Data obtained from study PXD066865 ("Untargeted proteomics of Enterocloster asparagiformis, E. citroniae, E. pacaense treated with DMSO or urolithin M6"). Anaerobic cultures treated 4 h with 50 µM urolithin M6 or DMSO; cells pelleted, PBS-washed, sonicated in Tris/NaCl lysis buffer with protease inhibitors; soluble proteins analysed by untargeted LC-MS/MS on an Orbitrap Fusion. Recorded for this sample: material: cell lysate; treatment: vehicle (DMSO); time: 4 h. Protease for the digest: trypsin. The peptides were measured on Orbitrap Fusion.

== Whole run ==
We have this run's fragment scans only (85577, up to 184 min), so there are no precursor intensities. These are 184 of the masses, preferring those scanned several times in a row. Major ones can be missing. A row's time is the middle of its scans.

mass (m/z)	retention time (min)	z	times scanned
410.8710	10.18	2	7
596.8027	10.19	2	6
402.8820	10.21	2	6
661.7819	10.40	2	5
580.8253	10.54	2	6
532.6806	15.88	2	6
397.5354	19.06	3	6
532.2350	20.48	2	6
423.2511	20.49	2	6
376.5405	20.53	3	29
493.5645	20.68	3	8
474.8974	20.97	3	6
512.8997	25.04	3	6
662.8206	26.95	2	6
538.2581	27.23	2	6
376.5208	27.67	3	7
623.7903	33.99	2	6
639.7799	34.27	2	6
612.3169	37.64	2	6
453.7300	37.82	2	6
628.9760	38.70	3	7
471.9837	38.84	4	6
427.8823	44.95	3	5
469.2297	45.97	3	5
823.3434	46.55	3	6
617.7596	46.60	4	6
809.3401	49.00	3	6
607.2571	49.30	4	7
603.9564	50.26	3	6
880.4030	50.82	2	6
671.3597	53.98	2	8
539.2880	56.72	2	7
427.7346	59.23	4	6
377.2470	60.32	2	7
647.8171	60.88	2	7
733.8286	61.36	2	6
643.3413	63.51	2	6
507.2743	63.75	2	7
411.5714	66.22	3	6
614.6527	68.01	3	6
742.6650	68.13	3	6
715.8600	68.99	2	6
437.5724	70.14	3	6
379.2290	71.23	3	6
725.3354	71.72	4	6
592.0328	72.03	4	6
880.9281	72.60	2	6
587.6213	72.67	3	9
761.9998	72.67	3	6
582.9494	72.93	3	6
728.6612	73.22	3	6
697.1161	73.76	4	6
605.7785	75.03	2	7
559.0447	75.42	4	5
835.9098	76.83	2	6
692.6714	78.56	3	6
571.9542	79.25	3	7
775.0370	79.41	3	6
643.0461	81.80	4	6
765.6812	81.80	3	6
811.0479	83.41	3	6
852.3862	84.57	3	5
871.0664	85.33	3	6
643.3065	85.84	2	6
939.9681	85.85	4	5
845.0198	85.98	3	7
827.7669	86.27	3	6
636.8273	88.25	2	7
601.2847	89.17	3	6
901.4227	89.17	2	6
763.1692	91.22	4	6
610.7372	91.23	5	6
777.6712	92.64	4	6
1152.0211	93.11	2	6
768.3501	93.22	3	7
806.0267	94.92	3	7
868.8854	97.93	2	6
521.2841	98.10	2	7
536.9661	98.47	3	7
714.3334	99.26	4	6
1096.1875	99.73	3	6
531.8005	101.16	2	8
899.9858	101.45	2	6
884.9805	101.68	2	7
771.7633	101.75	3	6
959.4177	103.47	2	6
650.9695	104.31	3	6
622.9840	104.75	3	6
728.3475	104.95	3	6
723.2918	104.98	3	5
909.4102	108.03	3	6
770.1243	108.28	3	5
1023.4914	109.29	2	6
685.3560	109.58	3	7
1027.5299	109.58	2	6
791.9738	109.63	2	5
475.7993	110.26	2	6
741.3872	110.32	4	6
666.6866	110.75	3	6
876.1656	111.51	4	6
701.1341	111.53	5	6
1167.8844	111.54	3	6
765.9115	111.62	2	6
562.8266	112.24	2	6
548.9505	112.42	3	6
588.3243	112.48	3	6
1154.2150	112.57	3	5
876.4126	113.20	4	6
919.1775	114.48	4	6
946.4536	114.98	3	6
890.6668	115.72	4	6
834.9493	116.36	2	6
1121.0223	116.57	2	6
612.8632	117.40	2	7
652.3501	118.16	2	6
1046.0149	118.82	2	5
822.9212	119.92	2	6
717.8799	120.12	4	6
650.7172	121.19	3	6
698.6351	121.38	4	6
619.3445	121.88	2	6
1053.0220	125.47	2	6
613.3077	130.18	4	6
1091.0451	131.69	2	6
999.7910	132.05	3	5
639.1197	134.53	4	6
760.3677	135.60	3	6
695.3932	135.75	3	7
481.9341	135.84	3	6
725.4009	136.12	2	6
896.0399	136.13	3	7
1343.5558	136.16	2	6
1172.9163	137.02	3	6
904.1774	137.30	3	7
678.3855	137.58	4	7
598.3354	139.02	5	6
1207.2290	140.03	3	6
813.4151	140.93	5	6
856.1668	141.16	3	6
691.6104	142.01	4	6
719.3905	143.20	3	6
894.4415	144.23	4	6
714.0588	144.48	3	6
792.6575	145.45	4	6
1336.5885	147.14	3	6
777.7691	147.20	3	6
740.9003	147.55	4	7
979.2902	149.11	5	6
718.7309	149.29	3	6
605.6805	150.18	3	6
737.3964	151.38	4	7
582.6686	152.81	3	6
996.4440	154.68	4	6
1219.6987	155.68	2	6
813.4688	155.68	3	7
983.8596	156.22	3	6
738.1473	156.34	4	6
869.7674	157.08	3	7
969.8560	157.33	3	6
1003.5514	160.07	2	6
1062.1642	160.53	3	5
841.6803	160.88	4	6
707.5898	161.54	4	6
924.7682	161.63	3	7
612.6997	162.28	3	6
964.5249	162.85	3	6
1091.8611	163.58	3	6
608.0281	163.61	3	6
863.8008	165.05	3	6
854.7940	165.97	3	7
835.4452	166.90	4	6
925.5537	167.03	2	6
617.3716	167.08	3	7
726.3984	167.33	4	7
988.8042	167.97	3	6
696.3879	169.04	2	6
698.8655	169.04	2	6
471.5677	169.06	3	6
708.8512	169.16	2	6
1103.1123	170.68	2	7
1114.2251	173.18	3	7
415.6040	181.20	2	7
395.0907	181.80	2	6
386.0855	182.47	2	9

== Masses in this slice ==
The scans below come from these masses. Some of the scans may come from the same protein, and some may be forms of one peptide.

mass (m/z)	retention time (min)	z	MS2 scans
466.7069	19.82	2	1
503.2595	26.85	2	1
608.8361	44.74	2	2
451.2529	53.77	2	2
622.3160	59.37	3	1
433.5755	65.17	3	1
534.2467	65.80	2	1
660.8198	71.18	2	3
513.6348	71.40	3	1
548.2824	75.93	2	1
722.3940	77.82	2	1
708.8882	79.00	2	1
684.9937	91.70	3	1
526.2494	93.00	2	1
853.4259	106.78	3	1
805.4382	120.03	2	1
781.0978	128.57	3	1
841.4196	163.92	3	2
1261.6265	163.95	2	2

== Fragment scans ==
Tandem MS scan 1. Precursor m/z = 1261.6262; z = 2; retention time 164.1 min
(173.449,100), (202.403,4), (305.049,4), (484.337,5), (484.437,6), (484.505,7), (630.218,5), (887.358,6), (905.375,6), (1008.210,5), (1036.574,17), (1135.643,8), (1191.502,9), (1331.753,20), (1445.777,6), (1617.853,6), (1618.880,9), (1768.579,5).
Top candidate: C[+58.0055]GGSDGLSGITANPVVGAFSDLLVSK [60%]; something else [40%]
Assignments: y10 1036.574; y11 1135.643; y13 1331.753; b10 905.375; b13 1191.502; b7-H2O 630.218; b10-H2O 887.358

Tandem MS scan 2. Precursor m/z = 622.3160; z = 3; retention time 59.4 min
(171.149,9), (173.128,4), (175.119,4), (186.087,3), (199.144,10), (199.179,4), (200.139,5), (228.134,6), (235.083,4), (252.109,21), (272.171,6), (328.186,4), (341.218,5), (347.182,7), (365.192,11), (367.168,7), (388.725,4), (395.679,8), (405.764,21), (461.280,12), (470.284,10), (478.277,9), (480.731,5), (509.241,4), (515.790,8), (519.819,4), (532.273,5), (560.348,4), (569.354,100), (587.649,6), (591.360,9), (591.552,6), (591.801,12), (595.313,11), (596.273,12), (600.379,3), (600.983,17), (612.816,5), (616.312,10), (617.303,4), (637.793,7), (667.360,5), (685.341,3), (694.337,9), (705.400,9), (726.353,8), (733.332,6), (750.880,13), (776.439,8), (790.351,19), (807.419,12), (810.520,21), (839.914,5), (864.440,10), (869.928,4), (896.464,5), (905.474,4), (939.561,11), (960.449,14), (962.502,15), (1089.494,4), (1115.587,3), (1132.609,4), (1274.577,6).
Top candidate: HNIIINAEGIGHSGSM(ox)AK [99%]
Assignments: y5 509.241; y6 596.273; y7 733.332; y7 2+ 367.168; y8 790.351; y8 2+ 395.679; y10 960.449; y10 2+ 480.731; y11 1089.494; y13 1274.577; y13 2+ 637.793; y14 2+ 694.337; y16 2+ 807.419; y17 2+ 864.440; b2 252.109; b3 365.192; b4 478.277; b5 591.360; b6 705.400; b7 776.439; b7 2+ 388.725; b8 905.474; b9 962.502; b11 1132.609; b15 2+ 750.880; y2-H2O 200.139; y6-CH4SO 532.273; y8-CH4SO 726.353; b2-NH3 235.083; b3-H2O 347.182; b11-NH3 1115.587; precursor-CH4SO 3+ 600.983; precursor-H2O 3+ 616.312; NA internal 186.087; NI internal 228.134; NII internal 341.218

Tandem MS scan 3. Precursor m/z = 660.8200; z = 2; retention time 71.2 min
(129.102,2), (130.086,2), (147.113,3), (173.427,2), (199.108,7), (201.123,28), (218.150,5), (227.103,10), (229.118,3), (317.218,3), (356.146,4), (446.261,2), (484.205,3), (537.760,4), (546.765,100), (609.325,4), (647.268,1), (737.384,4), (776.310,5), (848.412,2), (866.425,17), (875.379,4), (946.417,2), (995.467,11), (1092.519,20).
Top candidate: DIPEEQYEVAK [99%]
Assignments: y1 147.113; y2 218.150; y3 317.218; y4 446.261; y5 609.325; y6 737.384; y7 866.425; y8 995.467; y9 1092.519; y9 2+ 546.765; b2 229.118; b7 875.379; y1-H2O 129.102; y1-NH3 130.086; y7-H2O 848.412; y9-H2O 2+ 537.760; a2 201.123; PE-CO internal 199.108; PE internal 227.103; PEE internal 356.146; PEEQ internal 484.205; PEEQY internal 647.268; PEEQYE internal 776.310

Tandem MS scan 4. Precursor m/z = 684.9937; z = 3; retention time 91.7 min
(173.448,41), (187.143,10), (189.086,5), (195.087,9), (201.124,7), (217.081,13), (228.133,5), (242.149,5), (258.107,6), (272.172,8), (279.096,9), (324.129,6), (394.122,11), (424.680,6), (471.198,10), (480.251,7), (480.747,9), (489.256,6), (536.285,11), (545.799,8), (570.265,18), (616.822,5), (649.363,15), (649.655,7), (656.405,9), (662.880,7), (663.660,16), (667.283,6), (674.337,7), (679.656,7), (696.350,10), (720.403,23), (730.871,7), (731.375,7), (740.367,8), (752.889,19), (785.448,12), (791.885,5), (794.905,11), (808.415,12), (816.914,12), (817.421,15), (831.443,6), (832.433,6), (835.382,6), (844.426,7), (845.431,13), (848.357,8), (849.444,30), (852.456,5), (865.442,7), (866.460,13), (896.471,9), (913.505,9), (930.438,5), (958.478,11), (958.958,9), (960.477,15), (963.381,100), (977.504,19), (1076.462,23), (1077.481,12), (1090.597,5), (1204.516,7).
Top candidate: HGEFVDYDIQEALNM(ox)KK [99%]
Assignments: y4 536.285; y5 649.363; y6 720.403; y7 849.444; y8 977.504; y8 2+ 489.256; y9 1090.597; y9 2+ 545.799; y13 2+ 791.885; b2 195.087; b3 324.129; b4 471.198; b5 570.265; b7 848.357; b7 2+ 424.680; b8 963.381; b9 1076.462; b10 1204.516; b11 2+ 667.283; y6-CH4SO 656.405; y7-CH4SO 785.448; y7-H2O 831.443; y7-NH3 832.433; y8-CH4SO 913.505; y8-NH3 960.477; y8-H2O 2+ 480.251; y8-NH3 2+ 480.747; precursor-CH4SO 3+ 663.660; LN internal 228.133; IQ internal 242.149; QE internal 258.107; DY internal 279.096; DYD internal 394.122

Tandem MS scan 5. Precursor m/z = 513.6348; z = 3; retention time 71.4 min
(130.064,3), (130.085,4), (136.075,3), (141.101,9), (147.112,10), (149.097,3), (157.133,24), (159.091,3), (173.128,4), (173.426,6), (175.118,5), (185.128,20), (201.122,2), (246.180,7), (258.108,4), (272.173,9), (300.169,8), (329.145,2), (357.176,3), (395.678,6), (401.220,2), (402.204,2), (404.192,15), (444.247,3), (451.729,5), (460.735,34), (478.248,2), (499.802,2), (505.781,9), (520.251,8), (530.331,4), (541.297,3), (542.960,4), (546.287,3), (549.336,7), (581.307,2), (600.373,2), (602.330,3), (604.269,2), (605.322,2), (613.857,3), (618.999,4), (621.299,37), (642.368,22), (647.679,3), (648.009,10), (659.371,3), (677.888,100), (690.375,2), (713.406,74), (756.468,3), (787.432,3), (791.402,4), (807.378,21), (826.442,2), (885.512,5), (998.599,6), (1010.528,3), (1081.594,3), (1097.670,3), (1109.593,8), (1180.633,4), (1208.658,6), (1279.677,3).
Top candidate: IAAGEVIERPASVVK [99%]
Assignments: y1 147.112; y2 246.180; y3 2+ 173.128; y6 600.373; y7 756.468; y8 885.512; y9 998.599; y9 2+ 499.802; y10 1097.670; y10 2+ 549.336; y11 2+ 613.857; y12 2+ 642.368; y13 2+ 677.888; y14 2+ 713.406; b2 185.128; b6 541.297; y1-NH3 130.085; a2 157.133; AGE internal 258.108; AAGE internal 329.145; AGEV internal 357.176

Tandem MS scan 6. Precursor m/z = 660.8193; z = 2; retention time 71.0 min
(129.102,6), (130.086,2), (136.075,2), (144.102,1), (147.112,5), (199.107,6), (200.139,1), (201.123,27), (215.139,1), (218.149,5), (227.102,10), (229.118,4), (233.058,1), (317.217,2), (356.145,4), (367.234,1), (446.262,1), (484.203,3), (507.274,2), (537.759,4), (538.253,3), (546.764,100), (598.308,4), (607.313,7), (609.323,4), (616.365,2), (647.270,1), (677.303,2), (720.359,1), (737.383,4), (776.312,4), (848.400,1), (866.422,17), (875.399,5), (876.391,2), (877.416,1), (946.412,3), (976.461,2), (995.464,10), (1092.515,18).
The same precursor as scan 3 and at about the same time. Shared peaks include that scan's y3, y4, y5, y6, y7, y8, y9 and y9 2+.
Top candidate: DIPEEQYEVAK [99%]
Assignments: y1 147.112; y2 218.149; y3 317.217; y4 446.262; y5 609.323; y6 737.383; y7 866.422; y8 995.464; y9 1092.515; y9 2+ 546.764; b2 229.118; y1-H2O 129.102; y1-NH3 130.086; y2-H2O 200.139; y6-NH3 720.359; y9-H2O 2+ 537.759; y9-NH3 2+ 538.253; a2 201.123; PE-CO internal 199.107; PE internal 227.102; PEE internal 356.145; PEEQ internal 484.203; PEEQY internal 647.270; PEEQYE internal 776.312; Y immonium 136.075

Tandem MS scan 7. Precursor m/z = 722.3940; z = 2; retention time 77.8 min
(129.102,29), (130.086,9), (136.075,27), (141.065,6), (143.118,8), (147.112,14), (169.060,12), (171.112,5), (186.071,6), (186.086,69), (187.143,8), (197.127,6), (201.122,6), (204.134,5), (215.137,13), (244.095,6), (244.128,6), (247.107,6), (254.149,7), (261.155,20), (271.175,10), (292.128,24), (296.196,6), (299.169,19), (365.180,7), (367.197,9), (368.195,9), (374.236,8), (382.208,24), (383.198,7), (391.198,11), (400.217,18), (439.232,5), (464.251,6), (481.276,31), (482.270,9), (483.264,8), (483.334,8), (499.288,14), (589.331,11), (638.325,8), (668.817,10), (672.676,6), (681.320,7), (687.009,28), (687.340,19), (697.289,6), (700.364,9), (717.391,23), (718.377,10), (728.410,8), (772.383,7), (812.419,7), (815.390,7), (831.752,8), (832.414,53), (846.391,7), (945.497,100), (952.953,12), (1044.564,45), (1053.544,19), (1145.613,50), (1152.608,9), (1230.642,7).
Top candidate: ANITVLDQNTINK [99%]
Assignments: y1 147.112; y2 261.155; y3 374.236; y5 589.331; y6 717.391; y7 832.414; y8 945.497; y9 1044.564; y10 1145.613; b2 186.086; b3 299.169; b4 400.217; b5 499.288; y1-H2O 129.102; y1-NH3 130.086; y2-NH3 244.128; y6-NH3 700.364; y7-NH3 815.390; y8-H2O 2+ 464.251; b2-NH3 169.060; b4-H2O 382.208; b5-H2O 481.276; a3 271.175; IT-CO internal 187.143; IT-H2O internal 197.127; TV internal 201.122; IT internal 215.137

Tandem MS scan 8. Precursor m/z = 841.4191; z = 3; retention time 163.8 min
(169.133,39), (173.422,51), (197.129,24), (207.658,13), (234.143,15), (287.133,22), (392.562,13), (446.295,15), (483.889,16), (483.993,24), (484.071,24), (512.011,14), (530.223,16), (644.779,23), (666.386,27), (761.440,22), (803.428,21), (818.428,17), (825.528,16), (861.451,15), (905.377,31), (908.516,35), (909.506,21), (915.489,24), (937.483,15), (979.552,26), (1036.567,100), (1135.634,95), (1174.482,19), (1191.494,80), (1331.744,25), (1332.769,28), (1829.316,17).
Top candidate: C[+58.0055]GGSDGLSGITANPVVGAFSDLLVSK [90%]
Assignments: y2 234.143; y4 446.295; y7 761.440; y8 908.516; y9 979.552; y10 1036.567; y11 1135.634; y13 1331.744; y13 2+ 666.386; b10 905.377; b13 1191.494; b13-NH3 1174.482; PV-CO internal 169.133; PV internal 197.129; TAN internal 287.133

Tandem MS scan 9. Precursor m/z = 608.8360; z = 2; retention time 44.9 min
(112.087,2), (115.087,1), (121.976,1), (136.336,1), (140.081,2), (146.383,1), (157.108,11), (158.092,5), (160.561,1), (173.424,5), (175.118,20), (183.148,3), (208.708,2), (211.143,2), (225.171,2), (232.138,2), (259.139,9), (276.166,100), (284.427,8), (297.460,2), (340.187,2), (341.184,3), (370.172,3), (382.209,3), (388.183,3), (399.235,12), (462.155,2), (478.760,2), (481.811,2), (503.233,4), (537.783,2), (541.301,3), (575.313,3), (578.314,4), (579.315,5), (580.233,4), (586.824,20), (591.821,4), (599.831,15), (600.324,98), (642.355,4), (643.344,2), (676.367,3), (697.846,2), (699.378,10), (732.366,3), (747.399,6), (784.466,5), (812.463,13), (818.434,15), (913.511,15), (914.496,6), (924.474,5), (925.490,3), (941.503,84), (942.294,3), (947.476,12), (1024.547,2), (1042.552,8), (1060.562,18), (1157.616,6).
Top candidate: RIEAATGIETR [99%]
Assignments: y1 175.118; y2 276.166; y5 575.313; y6 676.367; y7 747.399; y8 818.434; y9 947.476; y10 1060.562; b3 399.235; b6 642.355; b7 699.378; b8 812.463; b9 941.503; b10 1042.552; y1-H2O 157.108; y1-NH3 158.092; y2-NH3 259.139; y3-NH3 388.183; b3-NH3 382.209; b7-H2O 2+ 341.184; b9-NH3 924.474; b10-H2O 1024.547; a8 784.466; a9 913.511; precursor-H2O 2+ 599.831; precursor-NH3 2+ 600.324; R-NH3 immonium 112.087

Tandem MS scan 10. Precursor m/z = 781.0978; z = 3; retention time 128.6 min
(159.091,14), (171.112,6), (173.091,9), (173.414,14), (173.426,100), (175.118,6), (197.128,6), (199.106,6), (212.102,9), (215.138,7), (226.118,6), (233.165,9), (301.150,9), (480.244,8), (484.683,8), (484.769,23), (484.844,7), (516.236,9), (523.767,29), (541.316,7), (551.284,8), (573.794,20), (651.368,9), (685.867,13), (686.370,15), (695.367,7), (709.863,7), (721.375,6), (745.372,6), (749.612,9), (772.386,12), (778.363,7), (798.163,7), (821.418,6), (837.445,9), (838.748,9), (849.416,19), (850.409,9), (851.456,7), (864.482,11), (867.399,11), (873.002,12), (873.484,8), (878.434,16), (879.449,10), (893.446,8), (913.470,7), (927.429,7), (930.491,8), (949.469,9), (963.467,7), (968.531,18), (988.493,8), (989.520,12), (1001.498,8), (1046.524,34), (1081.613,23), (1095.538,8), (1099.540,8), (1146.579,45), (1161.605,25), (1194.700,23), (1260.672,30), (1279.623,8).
Top candidate: VGIRNEIWIIPTVGC[+58.0055]VNSIAK with an M+1 precursor [60%]; something else [40%]
Assignments: y8 849.416; y11 1146.579; y11 2+ 573.794; b8 968.531; b8 2+ 484.769; b9 1081.613; b9 2+ 541.316; b10 1194.700; VNS internal 301.150; W immonium 159.091

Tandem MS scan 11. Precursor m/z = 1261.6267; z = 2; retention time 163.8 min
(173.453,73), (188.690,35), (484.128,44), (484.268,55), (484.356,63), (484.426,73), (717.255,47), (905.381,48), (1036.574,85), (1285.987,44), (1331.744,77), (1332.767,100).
Same neutral mass as scan 8, at another charge and at about the same time. Recurring here: scan 8's b10, y10 and y13.
Top candidate: C[+58.0055]GGSDGLSGITANPVVGAFSDLLVSK [60%]; something else [40%]
Assignments: y10 1036.574; y13 1331.744; b10 905.381; b8-H2O 717.255

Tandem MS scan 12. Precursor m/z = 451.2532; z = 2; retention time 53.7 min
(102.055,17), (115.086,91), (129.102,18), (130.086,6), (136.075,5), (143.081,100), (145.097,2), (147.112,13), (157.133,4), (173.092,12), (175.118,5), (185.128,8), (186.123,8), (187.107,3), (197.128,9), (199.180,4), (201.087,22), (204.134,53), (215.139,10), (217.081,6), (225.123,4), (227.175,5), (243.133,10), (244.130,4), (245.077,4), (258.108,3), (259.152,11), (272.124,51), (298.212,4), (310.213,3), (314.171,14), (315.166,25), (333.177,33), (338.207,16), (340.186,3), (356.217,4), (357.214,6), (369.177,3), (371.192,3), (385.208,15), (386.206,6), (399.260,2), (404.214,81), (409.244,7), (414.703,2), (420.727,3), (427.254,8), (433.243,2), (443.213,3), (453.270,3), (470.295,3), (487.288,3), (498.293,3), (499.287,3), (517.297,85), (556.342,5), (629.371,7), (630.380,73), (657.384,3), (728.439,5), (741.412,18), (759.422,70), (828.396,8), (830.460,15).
Top candidate: AAELLAEGK [99%]
Assignments: y1 147.112; y2 204.134; y3 333.177; y4 404.214; y5 517.297; y5 2+ 259.152; y6 630.380; y7 759.422; y8 830.460; b2 143.081; b3 272.124; b4 385.208; b5 498.293; y1-H2O 129.102; y1-NH3 130.086; y2-H2O 186.123; y2-NH3 187.107; y3-H2O 315.166; y4-H2O 386.206; y5-H2O 499.287; y7-H2O 741.412; a2 115.086; a3 244.130; a4 357.214; a5 470.295; LA-CO internal 157.133; AE-CO internal 173.092; LA internal 185.128; LL-CO internal 199.180; AE internal 201.087; EL-CO internal 215.139; EL-H2O internal 225.123; LL internal 227.175; EL internal 243.133; AEG internal 258.108; LLA internal 298.212; AEL internal 314.171; ELL-H2O internal 338.207; ELL internal 356.217; LAEG internal 371.192; AELL internal 427.254; E immonium 102.055

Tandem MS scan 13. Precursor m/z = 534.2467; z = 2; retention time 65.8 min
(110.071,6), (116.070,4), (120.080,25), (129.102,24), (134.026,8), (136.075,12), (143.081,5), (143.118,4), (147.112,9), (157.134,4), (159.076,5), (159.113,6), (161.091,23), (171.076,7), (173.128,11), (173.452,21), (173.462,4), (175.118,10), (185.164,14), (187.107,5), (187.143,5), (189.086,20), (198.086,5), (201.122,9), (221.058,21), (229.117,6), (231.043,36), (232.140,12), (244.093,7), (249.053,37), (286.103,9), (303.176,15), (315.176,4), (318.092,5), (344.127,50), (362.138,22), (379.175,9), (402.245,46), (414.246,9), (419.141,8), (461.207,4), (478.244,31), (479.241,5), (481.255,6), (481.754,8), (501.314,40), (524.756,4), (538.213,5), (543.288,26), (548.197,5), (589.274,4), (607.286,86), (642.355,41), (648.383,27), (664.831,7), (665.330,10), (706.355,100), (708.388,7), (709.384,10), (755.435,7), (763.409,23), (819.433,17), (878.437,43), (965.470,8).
Top candidate: C[+58.0055]SIVEVM[+15.9949]GR [90%]
Assignments: y1 175.118; y2 232.140; y3 379.175; y4 478.244; y5 607.286; y6 706.355; y7 819.433; b2 249.053; b3 362.138; b4 461.207; y3-CH4SO 315.176; y4-CH4SO 414.246; y5-CH4SO 543.288; y5-H2O 589.274; y6-CH4SO 642.355; y7-CH4SO 755.435; b2-H2O 231.043; b3-H2O 344.127; a1 134.026; a2 221.058; SI-CO internal 173.128; SI internal 201.122; VE internal 229.117

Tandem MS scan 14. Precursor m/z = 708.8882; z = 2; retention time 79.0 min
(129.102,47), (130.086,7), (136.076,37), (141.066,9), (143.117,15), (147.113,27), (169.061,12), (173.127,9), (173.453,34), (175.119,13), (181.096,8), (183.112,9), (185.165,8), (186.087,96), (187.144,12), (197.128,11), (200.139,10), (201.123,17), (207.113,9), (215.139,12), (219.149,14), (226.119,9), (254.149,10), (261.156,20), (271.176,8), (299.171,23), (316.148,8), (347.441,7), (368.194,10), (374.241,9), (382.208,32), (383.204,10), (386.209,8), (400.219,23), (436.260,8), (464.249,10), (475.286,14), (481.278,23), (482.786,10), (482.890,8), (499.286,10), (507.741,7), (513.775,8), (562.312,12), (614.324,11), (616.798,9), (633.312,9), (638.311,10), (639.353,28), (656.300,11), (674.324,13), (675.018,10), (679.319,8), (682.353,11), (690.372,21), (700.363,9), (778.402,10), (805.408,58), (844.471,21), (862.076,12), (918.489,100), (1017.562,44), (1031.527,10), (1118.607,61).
Top candidate: ANITVLDQSTINK [99%]
Assignments: y1 147.113; y2 261.156; y3 374.241; y4 475.286; y5 562.312; y6 690.372; y7 805.408; y8 918.489; y9 1017.562; y10 1118.607; b2 186.087; b3 299.171; b4 400.219; b5 499.286; y1-H2O 129.102; y1-NH3 130.086; b2-NH3 169.061; b4-H2O 382.208; b5-H2O 481.278; a3 271.176; TV-CO internal 173.127; TV-H2O internal 183.112; IT-CO internal 187.144; IT-H2O internal 197.128; TV internal 201.123; IT internal 215.139

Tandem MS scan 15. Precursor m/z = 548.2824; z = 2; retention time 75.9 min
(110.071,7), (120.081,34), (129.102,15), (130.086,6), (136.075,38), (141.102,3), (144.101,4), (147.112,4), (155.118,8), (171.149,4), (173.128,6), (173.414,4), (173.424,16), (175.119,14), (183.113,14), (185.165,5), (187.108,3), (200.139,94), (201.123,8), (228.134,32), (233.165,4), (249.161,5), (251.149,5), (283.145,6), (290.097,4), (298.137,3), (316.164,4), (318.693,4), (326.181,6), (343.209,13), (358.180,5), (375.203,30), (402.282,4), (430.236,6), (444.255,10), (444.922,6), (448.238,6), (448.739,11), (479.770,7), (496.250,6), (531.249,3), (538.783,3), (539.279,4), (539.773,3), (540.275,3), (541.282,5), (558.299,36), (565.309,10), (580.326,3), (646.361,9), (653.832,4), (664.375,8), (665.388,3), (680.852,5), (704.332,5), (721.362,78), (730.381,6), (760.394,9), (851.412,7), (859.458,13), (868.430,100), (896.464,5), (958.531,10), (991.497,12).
Top candidate: NLFYNTPAR [99%]
Assignments: y1 175.119; y3 343.209; y4 444.255; y5 558.299; y6 721.362; y7 868.430; b2 228.134; b3 375.203; y3-NH3 326.181; y6-NH3 704.332; y7-NH3 851.412; b3-NH3 358.180; a2 200.139; precursor-H2O 2+ 539.279; precursor-NH3 2+ 539.773; F immonium 120.081; Y immonium 136.075; precursor-NH3 2+ M+1 540.275

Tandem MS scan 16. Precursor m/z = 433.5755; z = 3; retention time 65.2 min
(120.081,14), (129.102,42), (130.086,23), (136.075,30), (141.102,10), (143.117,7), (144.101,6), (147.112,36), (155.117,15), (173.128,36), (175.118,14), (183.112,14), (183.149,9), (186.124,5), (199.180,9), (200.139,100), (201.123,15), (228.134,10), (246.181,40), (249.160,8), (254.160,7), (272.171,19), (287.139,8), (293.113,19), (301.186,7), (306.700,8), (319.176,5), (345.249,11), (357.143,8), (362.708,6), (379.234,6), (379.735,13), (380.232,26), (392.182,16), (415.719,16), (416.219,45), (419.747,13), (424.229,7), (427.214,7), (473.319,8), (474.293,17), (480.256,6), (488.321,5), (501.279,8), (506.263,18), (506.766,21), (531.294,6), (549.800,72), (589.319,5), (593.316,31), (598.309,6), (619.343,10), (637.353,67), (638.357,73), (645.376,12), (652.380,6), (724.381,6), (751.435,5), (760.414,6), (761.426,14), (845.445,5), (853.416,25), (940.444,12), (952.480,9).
Top candidate: LSPRPEPFEVK [95%]
Assignments: y1 147.112; y2 246.181; y5 619.343; y7 845.445; y8 2+ 501.279; y9 2+ 549.800; y10 2+ 593.316; b2 201.123; y1-H2O 129.102; y1-NH3 130.086; b2-H2O 183.112; a2 173.128; PRPE internal 480.256; PRPEPF internal 724.381; F immonium 120.081

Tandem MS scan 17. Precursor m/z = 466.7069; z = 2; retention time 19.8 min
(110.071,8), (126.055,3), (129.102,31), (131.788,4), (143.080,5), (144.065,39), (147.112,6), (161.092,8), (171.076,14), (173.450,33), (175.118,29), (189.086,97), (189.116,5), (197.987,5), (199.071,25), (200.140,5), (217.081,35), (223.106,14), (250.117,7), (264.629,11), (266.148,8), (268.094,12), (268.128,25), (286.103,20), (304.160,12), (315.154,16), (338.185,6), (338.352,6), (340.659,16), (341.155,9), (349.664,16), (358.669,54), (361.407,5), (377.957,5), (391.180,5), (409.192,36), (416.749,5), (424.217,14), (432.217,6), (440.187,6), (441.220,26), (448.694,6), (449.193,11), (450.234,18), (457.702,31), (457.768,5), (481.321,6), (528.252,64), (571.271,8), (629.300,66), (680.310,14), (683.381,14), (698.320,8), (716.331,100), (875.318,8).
Top candidate: DTSTSHER [99%]
Assignments: y1 175.118; y2 304.160; y3 441.220; y4 528.252; y4 2+ 264.629; y5 629.300; y5 2+ 315.154; y6 716.331; y6 2+ 358.669; y7 2+ 409.192; b2 217.081; y6-H2O 698.320; y6-H2O 2+ 349.664; b2-H2O 199.071; b3-H2O 286.103; a2 189.086; precursor-H2O 2+ 457.702; H immonium 110.071

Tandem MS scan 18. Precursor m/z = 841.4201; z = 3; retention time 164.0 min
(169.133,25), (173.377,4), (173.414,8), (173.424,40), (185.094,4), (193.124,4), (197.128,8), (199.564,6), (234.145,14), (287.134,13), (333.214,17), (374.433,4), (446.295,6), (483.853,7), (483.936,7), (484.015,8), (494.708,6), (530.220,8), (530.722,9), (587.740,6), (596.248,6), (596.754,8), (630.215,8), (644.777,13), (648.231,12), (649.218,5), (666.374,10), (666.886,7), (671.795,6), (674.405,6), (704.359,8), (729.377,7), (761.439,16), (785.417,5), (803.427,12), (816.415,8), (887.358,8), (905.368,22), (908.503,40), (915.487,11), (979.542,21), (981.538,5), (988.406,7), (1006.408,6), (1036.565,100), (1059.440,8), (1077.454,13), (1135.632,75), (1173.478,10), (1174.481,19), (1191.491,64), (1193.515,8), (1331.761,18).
The same precursor as scan 8 and at about the same time. The peaks in common include that scan's y4, y7, y8, y9, y10, y11, y13 and y13 2+.
Top candidate: C[+58.0055]GGSDGLSGITANPVVGAFSDLLVSK [90%]
Assignments: y2 234.145; y3 333.214; y4 446.295; y6 674.405; y7 761.439; y8 908.503; y9 979.542; y10 1036.565; y11 1135.632; y13 1331.761; y13 2+ 666.374; b7 648.231; b10 905.368; b11 1006.408; b12 1077.454; b13 1191.491; b7-H2O 630.215; b10-H2O 887.358; b11-H2O 988.406; b12-H2O 1059.440; b13-H2O 1173.478; b13-NH3 1174.481; PV-CO internal 169.133; PV internal 197.128; TAN internal 287.134

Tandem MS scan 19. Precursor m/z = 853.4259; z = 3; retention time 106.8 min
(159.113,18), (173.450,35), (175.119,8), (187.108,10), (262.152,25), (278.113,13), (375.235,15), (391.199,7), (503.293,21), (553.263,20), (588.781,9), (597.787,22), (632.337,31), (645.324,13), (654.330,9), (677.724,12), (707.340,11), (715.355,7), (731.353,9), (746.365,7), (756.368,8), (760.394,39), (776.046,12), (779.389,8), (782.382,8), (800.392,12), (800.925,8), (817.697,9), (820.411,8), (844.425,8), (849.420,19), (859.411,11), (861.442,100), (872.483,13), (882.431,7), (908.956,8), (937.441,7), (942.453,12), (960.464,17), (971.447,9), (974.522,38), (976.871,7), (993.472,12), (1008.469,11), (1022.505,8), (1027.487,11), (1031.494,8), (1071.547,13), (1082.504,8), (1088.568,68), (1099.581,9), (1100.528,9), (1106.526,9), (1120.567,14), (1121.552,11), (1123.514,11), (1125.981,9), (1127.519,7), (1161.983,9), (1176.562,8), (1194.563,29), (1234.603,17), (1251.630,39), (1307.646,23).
Top candidate: SVTEAKDQTYALYNLTQEQLSR [99%]
Assignments: y1 175.119; y2 262.152; y3 375.235; y4 503.293; y5 632.337; y6 760.394; y7 861.442; y8 974.522; y9 1088.568; y10 1251.630; y18 2+ 1071.547; b2 187.108; b7 731.353; b8 859.411; b9 960.464; b10 1123.514; b11 1194.563; b11 2+ 597.787; b12 1307.646; b12 2+ 654.330; b15 2+ 849.420; y10-NH3 1234.603; b9-H2O 942.453; b10-H2O 2+ 553.263; b11-H2O 1176.562; b11-H2O 2+ 588.781; b12-H2O 2+ 645.324; a2 159.113; YN internal 278.113; LYN internal 391.199

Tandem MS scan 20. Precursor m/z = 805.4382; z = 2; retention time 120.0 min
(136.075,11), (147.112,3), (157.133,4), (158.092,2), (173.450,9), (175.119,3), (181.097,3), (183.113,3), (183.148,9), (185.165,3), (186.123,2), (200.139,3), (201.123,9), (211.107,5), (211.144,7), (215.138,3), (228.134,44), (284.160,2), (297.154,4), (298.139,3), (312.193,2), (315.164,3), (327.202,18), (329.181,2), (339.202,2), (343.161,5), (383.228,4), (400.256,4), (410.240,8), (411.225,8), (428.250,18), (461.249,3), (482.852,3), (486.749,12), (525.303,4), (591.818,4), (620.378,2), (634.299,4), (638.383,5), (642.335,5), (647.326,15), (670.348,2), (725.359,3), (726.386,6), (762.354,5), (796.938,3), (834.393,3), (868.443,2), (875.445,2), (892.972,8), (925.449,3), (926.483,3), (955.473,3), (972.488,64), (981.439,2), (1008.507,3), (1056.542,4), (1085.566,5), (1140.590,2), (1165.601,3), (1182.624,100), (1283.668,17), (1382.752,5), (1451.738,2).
Top candidate: LNVTPIPIDWTANR [99%]
Assignments: y1 175.119; y4 461.249; y5 647.326; y6 762.354; y7 875.445; y8 972.488; y8 2+ 486.749; y9 1085.566; y10 1182.624; y10 2+ 591.818; y11 1283.668; y11 2+ 642.335; y12 1382.752; b2 228.134; b3 327.202; b4 428.250; b5 525.303; b6 638.383; y1-NH3 158.092; y8-NH3 955.473; y10-NH3 1165.601; b2-NH3 211.107; b4-H2O 410.240; b4-NH3 411.225; b6-H2O 620.378; a2 200.139; a4 400.256; VT-H2O internal 183.113; PI-CO internal 183.148; VT internal 201.123; PI internal 211.144; NVT-H2O internal 297.154; TPI internal 312.193; NVT internal 315.164

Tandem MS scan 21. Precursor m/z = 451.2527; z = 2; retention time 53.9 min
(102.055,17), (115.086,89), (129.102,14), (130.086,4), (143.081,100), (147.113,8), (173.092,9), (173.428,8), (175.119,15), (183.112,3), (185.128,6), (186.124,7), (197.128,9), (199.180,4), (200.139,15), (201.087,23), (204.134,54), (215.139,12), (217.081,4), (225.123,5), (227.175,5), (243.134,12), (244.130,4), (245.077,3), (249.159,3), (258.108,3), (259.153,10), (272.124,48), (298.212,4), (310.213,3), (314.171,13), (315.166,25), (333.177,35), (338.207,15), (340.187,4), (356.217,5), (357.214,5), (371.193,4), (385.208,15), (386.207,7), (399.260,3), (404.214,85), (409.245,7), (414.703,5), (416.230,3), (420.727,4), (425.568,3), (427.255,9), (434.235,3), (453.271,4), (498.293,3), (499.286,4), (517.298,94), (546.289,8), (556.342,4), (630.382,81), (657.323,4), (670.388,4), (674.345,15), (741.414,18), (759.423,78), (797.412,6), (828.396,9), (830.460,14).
The same precursor as scan 12 and at about the same time. The peaks in common include scan 12's y2, y3, y4, y5, y5 2+, y6, y7 and y8.
Top candidate: AAELLAEGK [99%]
Assignments: y1 147.113; y2 204.134; y3 333.177; y4 404.214; y5 517.298; y5 2+ 259.153; y6 630.382; y7 759.423; y8 830.460; b2 143.081; b3 272.124; b4 385.208; b5 498.293; y1-H2O 129.102; y1-NH3 130.086; y2-H2O 186.124; y3-H2O 315.166; y4-H2O 386.207; y5-H2O 499.286; y7-H2O 741.414; a2 115.086; a3 244.130; a4 357.214; AE-CO internal 173.092; LA internal 185.128; LL-CO internal 199.180; AE internal 201.087; EL-CO internal 215.139; EL-H2O internal 225.123; LL internal 227.175; EL internal 243.134; AEG internal 258.108; LLA internal 298.212; AEL internal 314.171; ELL-H2O internal 338.207; ELL internal 356.217; LAEG internal 371.193; AELL internal 427.255; E immonium 102.055

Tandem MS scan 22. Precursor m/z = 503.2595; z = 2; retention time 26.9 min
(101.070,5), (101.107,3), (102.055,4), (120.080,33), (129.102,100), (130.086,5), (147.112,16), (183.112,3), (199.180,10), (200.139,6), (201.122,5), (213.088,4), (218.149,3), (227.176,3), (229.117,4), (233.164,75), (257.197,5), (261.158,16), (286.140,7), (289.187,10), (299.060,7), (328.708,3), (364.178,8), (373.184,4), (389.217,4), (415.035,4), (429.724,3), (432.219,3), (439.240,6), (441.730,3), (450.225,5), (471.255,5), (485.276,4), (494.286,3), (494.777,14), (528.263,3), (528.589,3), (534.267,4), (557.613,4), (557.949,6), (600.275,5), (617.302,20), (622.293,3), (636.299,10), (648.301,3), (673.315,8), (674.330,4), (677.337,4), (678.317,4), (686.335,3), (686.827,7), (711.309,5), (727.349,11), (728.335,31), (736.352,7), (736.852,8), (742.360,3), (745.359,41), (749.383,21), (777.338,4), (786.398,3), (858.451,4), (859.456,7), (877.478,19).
Top candidate: FIQNNQNK [99%]
Assignments: y1 147.112; y6 2+ 373.184; y7 2+ 429.724; b2 261.158; b3 389.217; b5 617.302; b6 745.359; y1-H2O 129.102; y1-NH3 130.086; b5-NH3 600.275; b6-H2O 727.349; b6-NH3 728.335; a2 233.164; Q immonium 101.070; K immonium 101.107; F immonium 120.080

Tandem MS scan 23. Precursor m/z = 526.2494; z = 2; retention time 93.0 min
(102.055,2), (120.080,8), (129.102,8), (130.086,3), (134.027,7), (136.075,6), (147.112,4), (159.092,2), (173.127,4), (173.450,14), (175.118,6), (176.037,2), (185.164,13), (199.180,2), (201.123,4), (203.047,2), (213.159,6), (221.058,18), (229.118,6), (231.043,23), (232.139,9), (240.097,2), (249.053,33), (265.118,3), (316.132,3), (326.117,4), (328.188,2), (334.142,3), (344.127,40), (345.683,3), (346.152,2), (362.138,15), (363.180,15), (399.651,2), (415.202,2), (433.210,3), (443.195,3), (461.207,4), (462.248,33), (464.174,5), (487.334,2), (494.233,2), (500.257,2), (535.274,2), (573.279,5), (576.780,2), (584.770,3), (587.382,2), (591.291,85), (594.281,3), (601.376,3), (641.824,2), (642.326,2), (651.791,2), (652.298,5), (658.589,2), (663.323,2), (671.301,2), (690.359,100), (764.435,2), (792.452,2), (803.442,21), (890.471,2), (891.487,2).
Compared with scan 13, this peptide measures about 15.99 Da lighter. Recurring here: scan 13's b2, b3, b4, y1 and y2. Moved by the same mass: scan 13's y3 to 363.180, y4 to 462.248, y5 to 591.291, y6 to 690.359, y7 to 803.442.
Top candidate: C[+58.0055]SIVEVMGR [90%]
Assignments: y1 175.118; y2 232.139; y3 363.180; y4 462.248; y5 591.291; y6 690.359; y6 2+ 345.683; y7 803.442; y8 890.471; b2 249.053; b3 362.138; b4 461.207; y3-NH3 346.152; y5-H2O 573.279; b2-H2O 231.043; b3-H2O 344.127; b4-H2O 443.195; b6-H2O 671.301; a1 134.027; a2 221.058; a3 334.142; a4 433.210; SI-CO internal 173.127; IV-CO internal 185.164; SI internal 201.123; IV internal 213.159; VE internal 229.118; VEV internal 328.188; E immonium 102.055

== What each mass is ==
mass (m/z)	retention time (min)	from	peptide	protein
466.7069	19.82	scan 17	DTSTSHER	pfkA
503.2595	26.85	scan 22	FIQNNQNK	mutL
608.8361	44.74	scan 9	RIEAATGIETR	pfkA
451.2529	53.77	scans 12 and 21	AAELLAEGK	pfkA
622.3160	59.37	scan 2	HNIIINAEGIGHSGSM(ox)AK	pfkA
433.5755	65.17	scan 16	LSPRPEPFEVK	mutL
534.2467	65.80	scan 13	C[+58.0055]SIVEVM[+15.9949]GR	pfkA
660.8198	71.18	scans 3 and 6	DIPEEQYEVAK	pfkA
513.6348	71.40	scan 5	IAAGEVIERPASVVK	mutL
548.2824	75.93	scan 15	NLFYNTPAR	mutL
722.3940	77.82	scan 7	ANITVLDQNTINK	a variant or close relative of mutL
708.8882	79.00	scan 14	ANITVLDQSTINK	mutL
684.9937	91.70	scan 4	HGEFVDYDIQEALNM(ox)KK	pfkA
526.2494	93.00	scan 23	C[+58.0055]SIVEVMGR	pfkA
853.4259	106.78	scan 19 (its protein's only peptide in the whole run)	SVTEAKDQTYALYNLTQEQLSR	mnmA (rests on one peptide)
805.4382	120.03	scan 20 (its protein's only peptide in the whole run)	LNVTPIPIDWTANR	ABC transporter, permease protein (C0CX71) (rests on one peptide)
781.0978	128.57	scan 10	VGIRNEIWIIPTVGC[+58.0055]VNSIAK with an M+1 precursor (uncertain)	Altronate hydrolase (A0ABV2FTY4), if the peptide is right
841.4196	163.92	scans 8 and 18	C[+58.0055]GGSDGLSGITANPVVGAFSDLLVSK	Altronate hydrolase (A0ABV2FTY4)
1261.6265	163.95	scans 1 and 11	C[+58.0055]GGSDGLSGITANPVVGAFSDLLVSK (uncertain)	Altronate hydrolase (A0ABV2FTY4), if the peptide is right

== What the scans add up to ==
- Scans 2, 3, 4, 6, 9, 12, 13, 17, 21 and 23: 7 peptides of ATP-dependent 6-phosphofructokinase (pfkA, A0ABV1D8I4, Enterocloster hominis). These scans cover residues 159-175, 220-248, 276-284 and 293-320 of its 324 residues.
- Scans 5, 7, 14, 15, 16 and 22: 6 peptides of DNA mismatch repair protein MutL (mutL, A0ABV2FUJ8, Enterocloster citroniae) or of its close relatives.